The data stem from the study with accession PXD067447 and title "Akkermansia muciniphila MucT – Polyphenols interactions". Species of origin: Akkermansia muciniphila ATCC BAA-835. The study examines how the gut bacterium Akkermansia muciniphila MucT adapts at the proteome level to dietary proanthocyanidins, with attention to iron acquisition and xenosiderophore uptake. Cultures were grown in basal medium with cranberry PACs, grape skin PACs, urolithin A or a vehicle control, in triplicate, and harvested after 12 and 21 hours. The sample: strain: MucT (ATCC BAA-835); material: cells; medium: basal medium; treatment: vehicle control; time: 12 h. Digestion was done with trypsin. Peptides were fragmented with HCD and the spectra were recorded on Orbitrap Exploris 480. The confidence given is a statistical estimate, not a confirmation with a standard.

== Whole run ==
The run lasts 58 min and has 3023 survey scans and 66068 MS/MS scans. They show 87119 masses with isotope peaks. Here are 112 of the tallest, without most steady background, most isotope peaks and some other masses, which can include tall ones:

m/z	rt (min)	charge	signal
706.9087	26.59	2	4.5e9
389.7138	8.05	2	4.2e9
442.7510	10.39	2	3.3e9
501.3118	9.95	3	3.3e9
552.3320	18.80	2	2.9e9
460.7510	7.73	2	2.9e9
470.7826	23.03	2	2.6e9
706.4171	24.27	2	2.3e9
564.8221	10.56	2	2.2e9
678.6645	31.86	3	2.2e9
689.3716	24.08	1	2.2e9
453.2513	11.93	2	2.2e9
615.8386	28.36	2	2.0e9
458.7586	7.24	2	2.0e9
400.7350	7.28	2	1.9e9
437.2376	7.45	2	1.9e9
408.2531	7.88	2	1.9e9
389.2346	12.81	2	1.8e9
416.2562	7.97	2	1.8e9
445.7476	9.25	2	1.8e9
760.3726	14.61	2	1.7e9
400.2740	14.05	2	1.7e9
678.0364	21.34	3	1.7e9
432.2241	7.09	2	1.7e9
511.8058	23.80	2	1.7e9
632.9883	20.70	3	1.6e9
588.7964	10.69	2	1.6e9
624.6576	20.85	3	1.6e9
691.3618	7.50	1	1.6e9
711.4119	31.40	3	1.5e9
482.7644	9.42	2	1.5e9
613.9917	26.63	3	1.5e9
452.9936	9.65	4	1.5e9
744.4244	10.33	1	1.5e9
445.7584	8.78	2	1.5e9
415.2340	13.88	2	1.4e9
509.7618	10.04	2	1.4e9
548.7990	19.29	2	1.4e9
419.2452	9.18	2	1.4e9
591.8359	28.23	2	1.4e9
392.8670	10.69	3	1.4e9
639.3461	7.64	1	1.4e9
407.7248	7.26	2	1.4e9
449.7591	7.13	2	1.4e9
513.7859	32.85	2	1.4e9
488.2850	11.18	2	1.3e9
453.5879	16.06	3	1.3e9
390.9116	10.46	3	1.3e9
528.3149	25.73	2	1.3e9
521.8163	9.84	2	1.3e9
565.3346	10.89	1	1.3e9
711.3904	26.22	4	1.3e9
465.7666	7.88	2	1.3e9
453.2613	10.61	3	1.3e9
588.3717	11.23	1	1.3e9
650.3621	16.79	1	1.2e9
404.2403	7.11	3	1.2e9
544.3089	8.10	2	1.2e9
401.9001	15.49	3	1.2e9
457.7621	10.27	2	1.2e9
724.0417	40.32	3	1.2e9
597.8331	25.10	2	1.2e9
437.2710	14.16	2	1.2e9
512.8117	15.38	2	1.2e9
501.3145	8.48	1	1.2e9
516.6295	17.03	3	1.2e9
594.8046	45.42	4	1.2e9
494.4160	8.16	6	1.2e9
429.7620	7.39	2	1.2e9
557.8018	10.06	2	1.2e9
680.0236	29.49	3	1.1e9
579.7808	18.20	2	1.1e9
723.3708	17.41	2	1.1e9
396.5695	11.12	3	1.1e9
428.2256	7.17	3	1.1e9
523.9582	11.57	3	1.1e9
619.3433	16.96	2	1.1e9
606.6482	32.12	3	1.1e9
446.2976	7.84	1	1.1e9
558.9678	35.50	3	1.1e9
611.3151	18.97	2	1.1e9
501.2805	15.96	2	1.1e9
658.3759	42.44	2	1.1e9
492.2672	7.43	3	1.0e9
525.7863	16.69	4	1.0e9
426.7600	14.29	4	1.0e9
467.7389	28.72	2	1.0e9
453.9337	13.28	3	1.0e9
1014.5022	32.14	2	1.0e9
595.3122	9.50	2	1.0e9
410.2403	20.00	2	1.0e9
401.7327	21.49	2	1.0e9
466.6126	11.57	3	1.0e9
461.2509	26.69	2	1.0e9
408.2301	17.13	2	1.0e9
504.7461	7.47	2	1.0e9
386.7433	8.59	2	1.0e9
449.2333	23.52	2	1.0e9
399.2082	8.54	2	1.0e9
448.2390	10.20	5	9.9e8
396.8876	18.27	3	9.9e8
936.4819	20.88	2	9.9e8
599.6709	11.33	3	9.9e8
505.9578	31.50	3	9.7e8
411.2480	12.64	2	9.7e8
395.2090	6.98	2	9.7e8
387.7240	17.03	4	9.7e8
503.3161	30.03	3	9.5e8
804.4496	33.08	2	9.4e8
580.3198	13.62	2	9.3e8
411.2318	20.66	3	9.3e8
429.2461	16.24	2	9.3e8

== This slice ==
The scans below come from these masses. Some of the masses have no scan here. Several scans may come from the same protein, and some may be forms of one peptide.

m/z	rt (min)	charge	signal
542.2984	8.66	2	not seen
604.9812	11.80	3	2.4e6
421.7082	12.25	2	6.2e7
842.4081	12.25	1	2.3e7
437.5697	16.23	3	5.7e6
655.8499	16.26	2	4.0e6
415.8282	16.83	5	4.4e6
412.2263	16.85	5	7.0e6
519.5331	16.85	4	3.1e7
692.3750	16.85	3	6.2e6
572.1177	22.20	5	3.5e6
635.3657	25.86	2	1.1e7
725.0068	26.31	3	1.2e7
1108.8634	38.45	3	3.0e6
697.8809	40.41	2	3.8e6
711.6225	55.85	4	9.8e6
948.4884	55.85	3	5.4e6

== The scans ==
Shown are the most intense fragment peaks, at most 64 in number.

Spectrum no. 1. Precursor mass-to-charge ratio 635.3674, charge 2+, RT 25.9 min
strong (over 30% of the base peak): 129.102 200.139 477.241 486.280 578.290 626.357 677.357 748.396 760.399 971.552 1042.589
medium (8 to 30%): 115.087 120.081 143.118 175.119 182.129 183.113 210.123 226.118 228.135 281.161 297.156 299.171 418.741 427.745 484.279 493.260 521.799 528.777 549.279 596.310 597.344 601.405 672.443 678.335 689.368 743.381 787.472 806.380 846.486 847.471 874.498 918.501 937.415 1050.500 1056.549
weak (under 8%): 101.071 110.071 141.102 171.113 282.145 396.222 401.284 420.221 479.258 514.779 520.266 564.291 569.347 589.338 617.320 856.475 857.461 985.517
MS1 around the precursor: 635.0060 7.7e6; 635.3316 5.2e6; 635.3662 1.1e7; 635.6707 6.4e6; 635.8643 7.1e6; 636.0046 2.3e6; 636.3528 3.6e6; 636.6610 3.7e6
Interpretation: QVAPSDATVLIR (90%)
Protein: Transcriptional regulator, NifA subfamily, Fis Family (Amuc_0366, B2UMZ9)
Assigned peaks:
175.119: y1 +R
401.284: y3 +LI
601.405: y5 +TV
672.443: y6 +A
787.472: y7 +D
874.498: y8 +S
971.552: y9 +P
486.280: y9++
1042.589: y10 +A
521.799: y10++
228.135: b2 +QV
299.171: b3 +A
396.222: b4 +P
210.123: b2-H2O
281.161: b3-H2O
282.145: b3-NH3
101.071: a1
200.139: a2
626.357: p-H2O++

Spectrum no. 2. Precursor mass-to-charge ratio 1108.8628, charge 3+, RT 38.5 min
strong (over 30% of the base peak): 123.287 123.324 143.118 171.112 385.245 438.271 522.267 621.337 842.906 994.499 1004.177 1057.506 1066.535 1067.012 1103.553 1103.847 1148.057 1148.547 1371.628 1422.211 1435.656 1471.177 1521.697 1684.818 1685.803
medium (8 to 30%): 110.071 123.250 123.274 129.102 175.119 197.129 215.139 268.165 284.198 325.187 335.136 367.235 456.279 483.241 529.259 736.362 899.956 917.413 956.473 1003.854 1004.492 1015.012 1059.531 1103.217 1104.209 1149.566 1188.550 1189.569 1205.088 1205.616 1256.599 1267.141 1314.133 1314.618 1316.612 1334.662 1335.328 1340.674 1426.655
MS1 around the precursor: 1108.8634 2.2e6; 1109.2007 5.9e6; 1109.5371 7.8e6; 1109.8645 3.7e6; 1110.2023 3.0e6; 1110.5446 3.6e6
Interpretation: AVITAQDDCIYGYNLPASLQMPSHDVPYSR (99%)
Protein: Transcriptional regulator, NifA subfamily, Fis Family (Amuc_0366, B2UMZ9)
Assigned peaks:
175.119: y1 +R
522.267: y4 +PYS
621.337: y5 +V
736.362: y6 +D
1057.506: y9 +PSH
529.259: y9++
1188.550: y10 +M
1316.612: y11 +Q
1684.818: y15
842.906: y15++
956.473: y17++ +NL
1148.057: y20++ +YGY
171.112: b2 +AV
284.198: b3 +I
385.245: b4 +T
456.279: b5 +A
917.413: b9
1426.655: y25-NH3++
367.235: b4-H2O
438.271: b5-H2O
143.118: a2
197.129: int. VP
215.139: int. IT
325.187: int. NLP
335.136: int. GYN
110.071: immonium H

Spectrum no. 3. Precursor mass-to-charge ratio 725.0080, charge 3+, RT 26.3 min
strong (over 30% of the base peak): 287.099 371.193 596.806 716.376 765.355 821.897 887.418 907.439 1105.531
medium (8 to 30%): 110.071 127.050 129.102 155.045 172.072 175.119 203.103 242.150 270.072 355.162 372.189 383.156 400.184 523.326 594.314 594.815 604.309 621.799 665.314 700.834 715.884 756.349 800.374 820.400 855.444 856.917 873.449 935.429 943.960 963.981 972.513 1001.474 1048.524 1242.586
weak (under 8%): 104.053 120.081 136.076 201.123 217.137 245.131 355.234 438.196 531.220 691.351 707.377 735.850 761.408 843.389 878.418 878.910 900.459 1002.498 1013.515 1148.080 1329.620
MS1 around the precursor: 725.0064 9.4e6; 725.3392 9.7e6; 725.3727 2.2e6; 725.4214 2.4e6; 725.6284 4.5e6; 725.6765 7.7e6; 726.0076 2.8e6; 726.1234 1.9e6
Interpretation: GNDLMIEASHGLDEQEMKR (99%)
Protein: Transcriptional regulator, NifA subfamily, Fis Family (Amuc_0366, B2UMZ9)
Assigned peaks:
175.119: y1 +R
691.351: y5
820.400: y6 +E
935.429: y7 +D
1105.531: y9 +GL
1242.586: y10 +H
621.799: y10++
1329.620: y11 +S
665.314: y11++
700.834: y12++ +A
765.355: y13++ +E
821.897: y14++ +I
887.418: y15++ +M
943.960: y16++ +L
1001.474: y17++ +D
172.072: b2 +GN
287.099: b3 +D
400.184: b4 +L
531.220: b5 +M
756.349: y13-H2O++
878.418: y15-H2O++
878.910: y15-NH3++
155.045: b2-NH3
270.072: b3-NH3
383.156: b4-NH3
372.189: a4
217.137: int. LM-CO
245.131: int. LM
104.053: immonium M
110.071: immonium H

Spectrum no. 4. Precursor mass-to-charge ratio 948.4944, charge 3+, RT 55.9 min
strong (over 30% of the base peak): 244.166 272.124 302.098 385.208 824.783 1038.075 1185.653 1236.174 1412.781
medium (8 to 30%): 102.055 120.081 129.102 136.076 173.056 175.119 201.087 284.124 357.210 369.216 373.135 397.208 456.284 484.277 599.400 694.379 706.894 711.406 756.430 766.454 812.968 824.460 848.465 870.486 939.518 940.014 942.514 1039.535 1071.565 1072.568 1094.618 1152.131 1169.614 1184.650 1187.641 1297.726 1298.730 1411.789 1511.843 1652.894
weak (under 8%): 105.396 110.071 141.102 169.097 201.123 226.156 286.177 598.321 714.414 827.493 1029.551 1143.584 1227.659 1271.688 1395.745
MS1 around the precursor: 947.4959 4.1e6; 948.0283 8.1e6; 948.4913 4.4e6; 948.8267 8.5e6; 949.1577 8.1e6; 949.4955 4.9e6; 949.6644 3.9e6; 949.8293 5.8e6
Interpretation: DGEAPADLPTMVDSFERELIVAALKR (90%)
Protein: Transcriptional regulator, NifA subfamily, Fis Family (Amuc_0366, B2UMZ9)
Assigned peaks:
175.119: y1 +R
766.454: y13++
1038.075: y18++
1094.618: y19++ +L
1152.131: y20++ +D
1187.641: y21++ +A
1236.174: y22++ +P
1271.688: y23++ +A
173.056: b2 +DG
302.098: b3 +E
373.135: b4 +A
714.414: y12-NH3++
1029.551: y18-NH3++
1227.659: y22-NH3++
284.124: int. PAD
397.208: int. PADL
102.055: immonium E
120.081: immonium F

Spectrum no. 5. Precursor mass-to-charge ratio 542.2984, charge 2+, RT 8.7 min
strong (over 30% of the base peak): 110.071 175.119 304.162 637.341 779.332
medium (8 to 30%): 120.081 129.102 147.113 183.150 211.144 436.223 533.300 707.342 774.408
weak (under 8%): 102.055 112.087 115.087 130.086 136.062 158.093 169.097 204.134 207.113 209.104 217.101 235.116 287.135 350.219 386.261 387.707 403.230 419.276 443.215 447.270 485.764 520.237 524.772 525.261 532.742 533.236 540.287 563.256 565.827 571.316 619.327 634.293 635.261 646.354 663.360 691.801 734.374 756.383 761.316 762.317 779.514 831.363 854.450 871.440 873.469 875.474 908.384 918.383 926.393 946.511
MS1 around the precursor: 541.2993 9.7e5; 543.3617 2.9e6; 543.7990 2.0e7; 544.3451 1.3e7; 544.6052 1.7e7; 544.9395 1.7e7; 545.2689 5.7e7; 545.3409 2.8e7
Interpretation: VLHYKMHR (95%)
Protein: Transcriptional regulator, NifA subfamily, Fis Family (Amuc_0366, B2UMZ9)
Assigned peaks:
175.119: y1 +R
443.215: y3 +MH
571.316: y4 +K
734.374: y5 +Y
871.440: y6 +H
436.223: y6++
350.219: b3 +VLH
158.093: y1-NH3
533.300: p-H2O++
110.071: immonium H
112.087: immonium R-NH3

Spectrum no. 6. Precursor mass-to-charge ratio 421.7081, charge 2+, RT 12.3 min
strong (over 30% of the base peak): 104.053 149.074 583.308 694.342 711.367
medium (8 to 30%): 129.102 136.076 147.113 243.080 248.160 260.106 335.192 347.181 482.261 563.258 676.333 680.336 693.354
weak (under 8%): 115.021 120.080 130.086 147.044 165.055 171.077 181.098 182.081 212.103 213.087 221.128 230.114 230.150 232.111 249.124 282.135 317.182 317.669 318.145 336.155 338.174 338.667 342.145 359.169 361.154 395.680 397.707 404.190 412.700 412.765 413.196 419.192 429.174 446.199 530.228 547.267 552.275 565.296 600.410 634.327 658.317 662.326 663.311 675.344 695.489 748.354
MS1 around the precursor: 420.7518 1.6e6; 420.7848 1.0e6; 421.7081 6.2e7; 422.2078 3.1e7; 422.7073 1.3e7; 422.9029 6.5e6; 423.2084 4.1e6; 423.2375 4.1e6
Interpretation: MQTFSTK (99%)
Protein: Pantothenate synthetase (panC, B2UND0)
Assigned peaks:
147.113: y1 +K
248.160: y2 +T
335.192: y3 +S
482.261: y4 +F
583.308: y5 +T
711.367: y6 +Q
260.106: b2 +MQ
361.154: b3 +T
129.102: y1-H2O
130.086: y1-NH3
230.150: y2-H2O
317.182: y3-H2O
565.296: y5-H2O
693.354: y6-H2O
694.342: y6-NH3
347.181: y6-H2O++
243.080: b2-NH3
232.111: a2
412.700: p-H2O++
413.196: p-NH3++
212.103: int. QT-H2O
221.128: int. TF-CO
230.114: int. QT
249.124: int. TF
318.145: int. TFS-H2O
336.155: int. TFS
104.053: immonium M
120.080: immonium F

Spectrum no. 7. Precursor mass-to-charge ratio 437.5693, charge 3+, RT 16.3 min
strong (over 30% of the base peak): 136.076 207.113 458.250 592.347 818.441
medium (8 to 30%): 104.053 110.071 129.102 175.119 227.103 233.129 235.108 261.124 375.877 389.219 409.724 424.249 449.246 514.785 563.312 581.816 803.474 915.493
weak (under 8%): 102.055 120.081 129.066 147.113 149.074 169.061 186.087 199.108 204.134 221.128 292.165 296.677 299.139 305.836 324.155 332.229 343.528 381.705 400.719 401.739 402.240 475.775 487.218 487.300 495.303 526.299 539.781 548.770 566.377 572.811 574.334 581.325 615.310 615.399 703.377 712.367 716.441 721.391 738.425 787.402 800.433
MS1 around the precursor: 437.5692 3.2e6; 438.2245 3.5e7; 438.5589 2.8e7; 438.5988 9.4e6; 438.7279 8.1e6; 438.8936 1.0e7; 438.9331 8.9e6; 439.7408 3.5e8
Compared with scan 6, this peptide measures about 468.28 Da heavier. Moved by the same mass: scan 6's y1 to 615.399 (y5 here), y2 to 716.441 (y6 here), y3 to 803.474 (y7 here).
Interpretation: MQTFSTKAQLR (90%)
Protein: Pantothenate synthetase (panC, B2UND0)
Assigned peaks:
175.119: y1 +R
487.300: y4 +AQL
615.399: y5 +K
716.441: y6 +T
803.474: y7 +S
402.240: y7++
475.775: y8++ +F
526.299: y9++ +T
581.325: y10-H2O++
581.816: y10-NH3++
104.053: immonium M
120.081: immonium F
Another precursor seems to contribute: AYYPPEPYKGK/3 at m/z 438.22, with y1 147.113, y2 204.134, b2 235.108, y3 332.229, y5 592.347, y6 721.391, y7 818.441, y8 915.493

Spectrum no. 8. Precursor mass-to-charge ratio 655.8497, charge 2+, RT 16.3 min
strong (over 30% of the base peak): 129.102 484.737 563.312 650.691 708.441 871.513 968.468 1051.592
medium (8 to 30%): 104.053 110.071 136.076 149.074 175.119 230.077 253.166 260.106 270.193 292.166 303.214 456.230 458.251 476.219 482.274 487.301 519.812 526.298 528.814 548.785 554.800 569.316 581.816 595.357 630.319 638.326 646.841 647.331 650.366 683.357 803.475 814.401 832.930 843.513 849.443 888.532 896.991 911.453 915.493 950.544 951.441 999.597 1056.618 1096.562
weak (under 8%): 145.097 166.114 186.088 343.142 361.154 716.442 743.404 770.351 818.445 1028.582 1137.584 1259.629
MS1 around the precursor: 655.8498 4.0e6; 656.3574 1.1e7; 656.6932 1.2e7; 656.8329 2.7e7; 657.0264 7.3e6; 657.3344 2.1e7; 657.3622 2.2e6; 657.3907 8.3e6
Same neutral mass as scan 7, at another charge and at about the same time. Shared peaks include scan 7's y1, y4, y6, y7 and y9++.
Interpretation: MQTFSTKAQLR (99%)
Protein: Pantothenate synthetase (panC, B2UND0)
Assigned peaks:
175.119: y1 +R
487.301: y4 +AQL
716.442: y6 +TK
803.475: y7 +S
950.544: y8 +F
1051.592: y9 +T
526.298: y9++
260.106: b2 +MQ
361.154: b3 +T
581.816: y10-NH3++
343.142: b3-H2O
646.841: p-H2O++
647.331: p-NH3++
104.053: immonium M
Another precursor seems to contribute: LRPDLIYKGPMNHEKR/3 at m/z 656.36, with b2 270.193, y2 303.214, b4 482.274, y4 569.316, b5 595.357, y5 683.357, b6 708.441, y6 814.401, y7 911.453, y8 968.468, b8 999.597, b9 1056.618, y9 1096.562, y10 1259.629

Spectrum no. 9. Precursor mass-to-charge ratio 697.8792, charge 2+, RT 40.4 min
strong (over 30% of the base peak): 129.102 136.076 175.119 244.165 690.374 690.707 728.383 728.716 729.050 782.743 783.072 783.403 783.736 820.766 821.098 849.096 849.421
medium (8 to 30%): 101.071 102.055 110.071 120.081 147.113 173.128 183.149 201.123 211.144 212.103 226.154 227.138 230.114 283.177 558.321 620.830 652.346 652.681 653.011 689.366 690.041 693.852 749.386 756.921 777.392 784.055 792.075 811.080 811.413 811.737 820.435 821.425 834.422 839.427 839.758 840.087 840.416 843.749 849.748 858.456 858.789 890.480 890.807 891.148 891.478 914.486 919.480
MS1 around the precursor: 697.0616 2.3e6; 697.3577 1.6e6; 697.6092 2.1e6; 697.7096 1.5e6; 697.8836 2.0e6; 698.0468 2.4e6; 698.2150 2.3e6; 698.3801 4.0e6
Interpretation: unidentified

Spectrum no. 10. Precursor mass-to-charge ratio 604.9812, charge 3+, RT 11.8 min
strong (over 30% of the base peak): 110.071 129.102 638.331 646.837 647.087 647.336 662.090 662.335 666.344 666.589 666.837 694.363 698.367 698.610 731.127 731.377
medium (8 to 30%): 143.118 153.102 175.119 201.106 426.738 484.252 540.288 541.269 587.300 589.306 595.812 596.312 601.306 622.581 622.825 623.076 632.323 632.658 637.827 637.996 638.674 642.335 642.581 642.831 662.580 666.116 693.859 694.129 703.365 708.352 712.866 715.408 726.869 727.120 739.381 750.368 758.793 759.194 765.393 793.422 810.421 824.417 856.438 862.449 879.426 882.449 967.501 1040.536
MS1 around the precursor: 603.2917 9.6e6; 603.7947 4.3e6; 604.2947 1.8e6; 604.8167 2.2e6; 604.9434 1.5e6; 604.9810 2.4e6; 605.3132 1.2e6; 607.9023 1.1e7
Interpretation: MEKHTEVLQKDIGER (30%); else YADSVNVLQKGLEYGR with an M+1 precursor (25%); else TLSVEGVTKEFM[Oxidation]RSGR (5%); else none of these (40%)
Another sequence also explains some of the peaks.
Protein: Peptidase M28 domain-containing protein (Amuc_0019, B2UL77), if the peptide is right
Assigned peaks, assuming the first:
175.119: y1 +R
589.306: y5
712.866: y12++
726.869: b12++
110.071: immonium H

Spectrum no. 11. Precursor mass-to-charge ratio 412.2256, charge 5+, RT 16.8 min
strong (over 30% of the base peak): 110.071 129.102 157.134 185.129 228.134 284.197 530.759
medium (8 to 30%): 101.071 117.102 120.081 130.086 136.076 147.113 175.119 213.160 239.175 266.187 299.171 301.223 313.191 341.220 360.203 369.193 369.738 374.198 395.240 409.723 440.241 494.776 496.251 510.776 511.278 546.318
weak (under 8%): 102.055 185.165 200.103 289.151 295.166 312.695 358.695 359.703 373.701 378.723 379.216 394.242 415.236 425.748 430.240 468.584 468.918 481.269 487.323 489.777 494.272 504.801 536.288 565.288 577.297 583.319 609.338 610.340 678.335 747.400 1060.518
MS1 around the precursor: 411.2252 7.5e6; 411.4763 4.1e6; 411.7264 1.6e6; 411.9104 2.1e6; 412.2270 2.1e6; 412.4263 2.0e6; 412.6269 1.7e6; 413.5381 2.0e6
Interpretation: KHDHVVLVPT[Dehydrated]MGALHAGHR (35%); else none of these (65%)
Protein: Pantothenate synthetase (panC, B2UND0), if the peptide is right
Assigned peaks:
175.119: y1 +R
440.241: y4 +AGH
577.297: y5 +H
289.151: y5++
409.723: y8++ +GAL
565.288: y11++ +PT[Dehydrated]M
358.695: b6++
415.236: b7++ +L
494.272: b14+++
110.071: immonium H

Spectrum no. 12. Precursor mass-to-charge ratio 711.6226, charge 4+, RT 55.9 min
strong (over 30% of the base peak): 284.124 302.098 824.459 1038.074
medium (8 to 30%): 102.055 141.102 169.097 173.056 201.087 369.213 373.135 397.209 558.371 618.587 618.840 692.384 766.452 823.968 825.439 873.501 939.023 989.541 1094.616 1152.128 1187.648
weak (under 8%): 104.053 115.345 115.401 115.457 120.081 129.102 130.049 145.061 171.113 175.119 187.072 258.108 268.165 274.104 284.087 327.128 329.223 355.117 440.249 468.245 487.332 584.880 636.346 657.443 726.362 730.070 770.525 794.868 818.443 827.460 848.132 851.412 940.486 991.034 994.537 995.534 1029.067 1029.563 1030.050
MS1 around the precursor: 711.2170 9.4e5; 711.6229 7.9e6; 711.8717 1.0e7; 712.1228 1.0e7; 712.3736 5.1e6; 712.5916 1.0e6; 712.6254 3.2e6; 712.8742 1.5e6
The same neutral mass as scan 4, at another charge and at about the same time. The peaks in common include that scan's b3, b4, y1, y13++, y18++, y19++, y20++ and y21++.
Interpretation: DGEAPADLPTMVDSFERELIVAALKR (99%)
Protein: Transcriptional regulator, NifA subfamily, Fis Family (Amuc_0366, B2UMZ9)
Assigned peaks:
175.119: y1 +R
487.332: y4 +ALK
558.371: y5 +A
657.443: y6 +V
329.223: y6++
770.525: y7 +I
584.880: y10++ +REL
766.452: y13++ +SFE
823.968: y14++ +D
873.501: y15++ +V
939.023: y16++ +M
989.541: y17++ +T
1038.074: y18++ +P
692.384: y18+++
1094.616: y19++ +L
730.070: y19+++
1152.128: y20++ +D
1187.648: y21++ +A
824.459: y22+++ +P
848.132: y23+++ +A
636.346: y23++++
173.056: b2 +DG
302.098: b3 +E
373.135: b4 +A
1029.067: y18-H2O++
1029.563: y18-NH3++
284.087: b3-H2O
145.061: a2
274.104: a3
141.102: int. AP-CO
169.097: int. AP
171.113: int. VA
187.072: int. GE
201.087: int. EA
258.108: int. GEA
284.124: int. PAD
397.209: int. PADL
102.055: immonium E
104.053: immonium M
120.081: immonium F

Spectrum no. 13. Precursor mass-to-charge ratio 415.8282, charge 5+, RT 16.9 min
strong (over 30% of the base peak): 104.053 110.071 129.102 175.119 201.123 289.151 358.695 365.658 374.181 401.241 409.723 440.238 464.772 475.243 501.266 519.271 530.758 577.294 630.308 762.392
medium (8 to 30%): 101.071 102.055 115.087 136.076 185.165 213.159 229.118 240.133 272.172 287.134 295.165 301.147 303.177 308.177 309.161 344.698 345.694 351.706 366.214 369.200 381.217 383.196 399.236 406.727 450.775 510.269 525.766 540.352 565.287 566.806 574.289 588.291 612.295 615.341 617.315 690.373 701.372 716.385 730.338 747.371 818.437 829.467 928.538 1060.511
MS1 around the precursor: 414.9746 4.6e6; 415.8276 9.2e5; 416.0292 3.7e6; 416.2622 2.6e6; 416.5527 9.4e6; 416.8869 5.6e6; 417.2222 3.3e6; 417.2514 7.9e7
Interpretation: KHDHVVLVPTMGALHAGHR (99%)
Protein: Pantothenate synthetase (panC, B2UND0)
Assigned peaks:
175.119: y1 +R
369.200: y3 +GH
440.238: y4 +A
577.294: y5 +H
289.151: y5++
690.373: y6 +L
345.694: y6++
818.437: y8 +GA
409.723: y8++
475.243: y9++ +M
525.766: y10++ +T
574.289: y11++ +P
383.196: y11+++
617.315: b5
309.161: b5++
716.385: b6 +V
358.695: b6++
829.467: b7 +L
928.538: b8 +V
464.772: b8++
565.287: y11-H2O++
406.727: b7-NH3++
185.165: int. VL-CO
213.159: int. VL
104.053: immonium M
110.071: immonium H

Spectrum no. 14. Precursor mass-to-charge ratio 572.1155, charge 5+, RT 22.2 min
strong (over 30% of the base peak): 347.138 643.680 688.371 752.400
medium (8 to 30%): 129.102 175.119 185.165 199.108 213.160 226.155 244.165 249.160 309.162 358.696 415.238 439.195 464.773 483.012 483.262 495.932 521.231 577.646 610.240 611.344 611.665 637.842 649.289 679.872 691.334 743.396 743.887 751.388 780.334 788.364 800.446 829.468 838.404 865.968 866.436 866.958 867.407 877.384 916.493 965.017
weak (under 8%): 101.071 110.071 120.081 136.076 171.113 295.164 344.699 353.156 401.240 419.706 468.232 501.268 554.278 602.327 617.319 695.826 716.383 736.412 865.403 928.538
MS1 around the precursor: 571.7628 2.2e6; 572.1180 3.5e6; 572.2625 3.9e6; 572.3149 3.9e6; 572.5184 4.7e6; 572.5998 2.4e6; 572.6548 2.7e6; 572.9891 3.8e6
Against scan 13, this peptide measures about 781.44 Da heavier. Recurring here: that scan's b5, b5++, b6, b6++, b7, b8, b8++ and y1. Moved by the same mass, divided by the ion's charge: that scan's y5++ to 679.872 (y12++ here), y6++ to 736.412 (y13++ here), y8++ to 800.446 (y15++ here), y9++ to 865.968 (y16++ here), y10++ to 916.493 (y17++ here).
Interpretation: KHDHVVLVPTMGALHAGHRALLEQAR (90%)
Protein: Pantothenate synthetase (panC, B2UND0)
Assigned peaks:
175.119: y1 +R
611.344: y11++
679.872: y12++ +H
736.412: y13++ +L
800.446: y15++ +GA
865.968: y16++ +M
577.646: y16+++
916.493: y17++ +T
965.017: y18++ +P
643.680: y18+++
617.319: b5
309.162: b5++
716.383: b6 +V
358.696: b6++
829.468: b7 +L
415.238: b7++
928.538: b8 +V
464.773: b8++
101.071: immonium Q
110.071: immonium H

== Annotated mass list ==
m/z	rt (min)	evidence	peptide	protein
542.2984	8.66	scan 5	VLHYKMHR	Transcriptional regulator, NifA subfamily, Fis Family (B2UMZ9)
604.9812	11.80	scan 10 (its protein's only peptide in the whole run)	MEKHTEVLQKDIGER (only a guess)	Peptidase M28 domain-containing protein (B2UL77), if the peptide is right (rests on one peptide)
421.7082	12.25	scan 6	MQTFSTK	panC
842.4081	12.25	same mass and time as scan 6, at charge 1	MQTFSTK	panC
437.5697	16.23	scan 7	MQTFSTKAQLR	panC
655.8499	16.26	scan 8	MQTFSTKAQLR	panC
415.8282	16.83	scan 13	KHDHVVLVPTMGALHAGHR	panC
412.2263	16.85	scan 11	KHDHVVLVPT[Dehydrated]MGALHAGHR (only a guess)	panC, if the peptide is right
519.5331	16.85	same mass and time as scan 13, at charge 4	KHDHVVLVPTMGALHAGHR	panC
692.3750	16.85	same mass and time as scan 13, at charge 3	KHDHVVLVPTMGALHAGHR	panC
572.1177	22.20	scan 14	KHDHVVLVPTMGALHAGHRALLEQAR	panC
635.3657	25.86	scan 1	QVAPSDATVLIR	Transcriptional regulator, NifA subfamily, Fis Family (B2UMZ9)
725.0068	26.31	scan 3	GNDLMIEASHGLDEQEMKR	Transcriptional regulator, NifA subfamily, Fis Family (B2UMZ9)
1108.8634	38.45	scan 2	AVITAQDDCIYGYNLPASLQMPSHDVPYSR	Transcriptional regulator, NifA subfamily, Fis Family (B2UMZ9)
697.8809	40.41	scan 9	no label	-
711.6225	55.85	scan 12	DGEAPADLPTMVDSFERELIVAALKR	Transcriptional regulator, NifA subfamily, Fis Family (B2UMZ9)
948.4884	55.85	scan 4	DGEAPADLPTMVDSFERELIVAALKR	Transcriptional regulator, NifA subfamily, Fis Family (B2UMZ9)

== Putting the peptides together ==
- Scans 1, 2, 3, 4, 5 and 12: 5 peptides of Transcriptional regulator, NifA subfamily, Fis Family (Amuc_0366, B2UMZ9). These scans cover residues 55-73, 211-222, 422-477 and 495-502 of its 508 residues.
- Scans 6, 7, 8, 13 and 14: 4 peptides of Pantothenate synthetase (panC, B2UND0). These scans cover residues 1-11 and 20-45 of its 281 residues. Scan 11 may belong here too.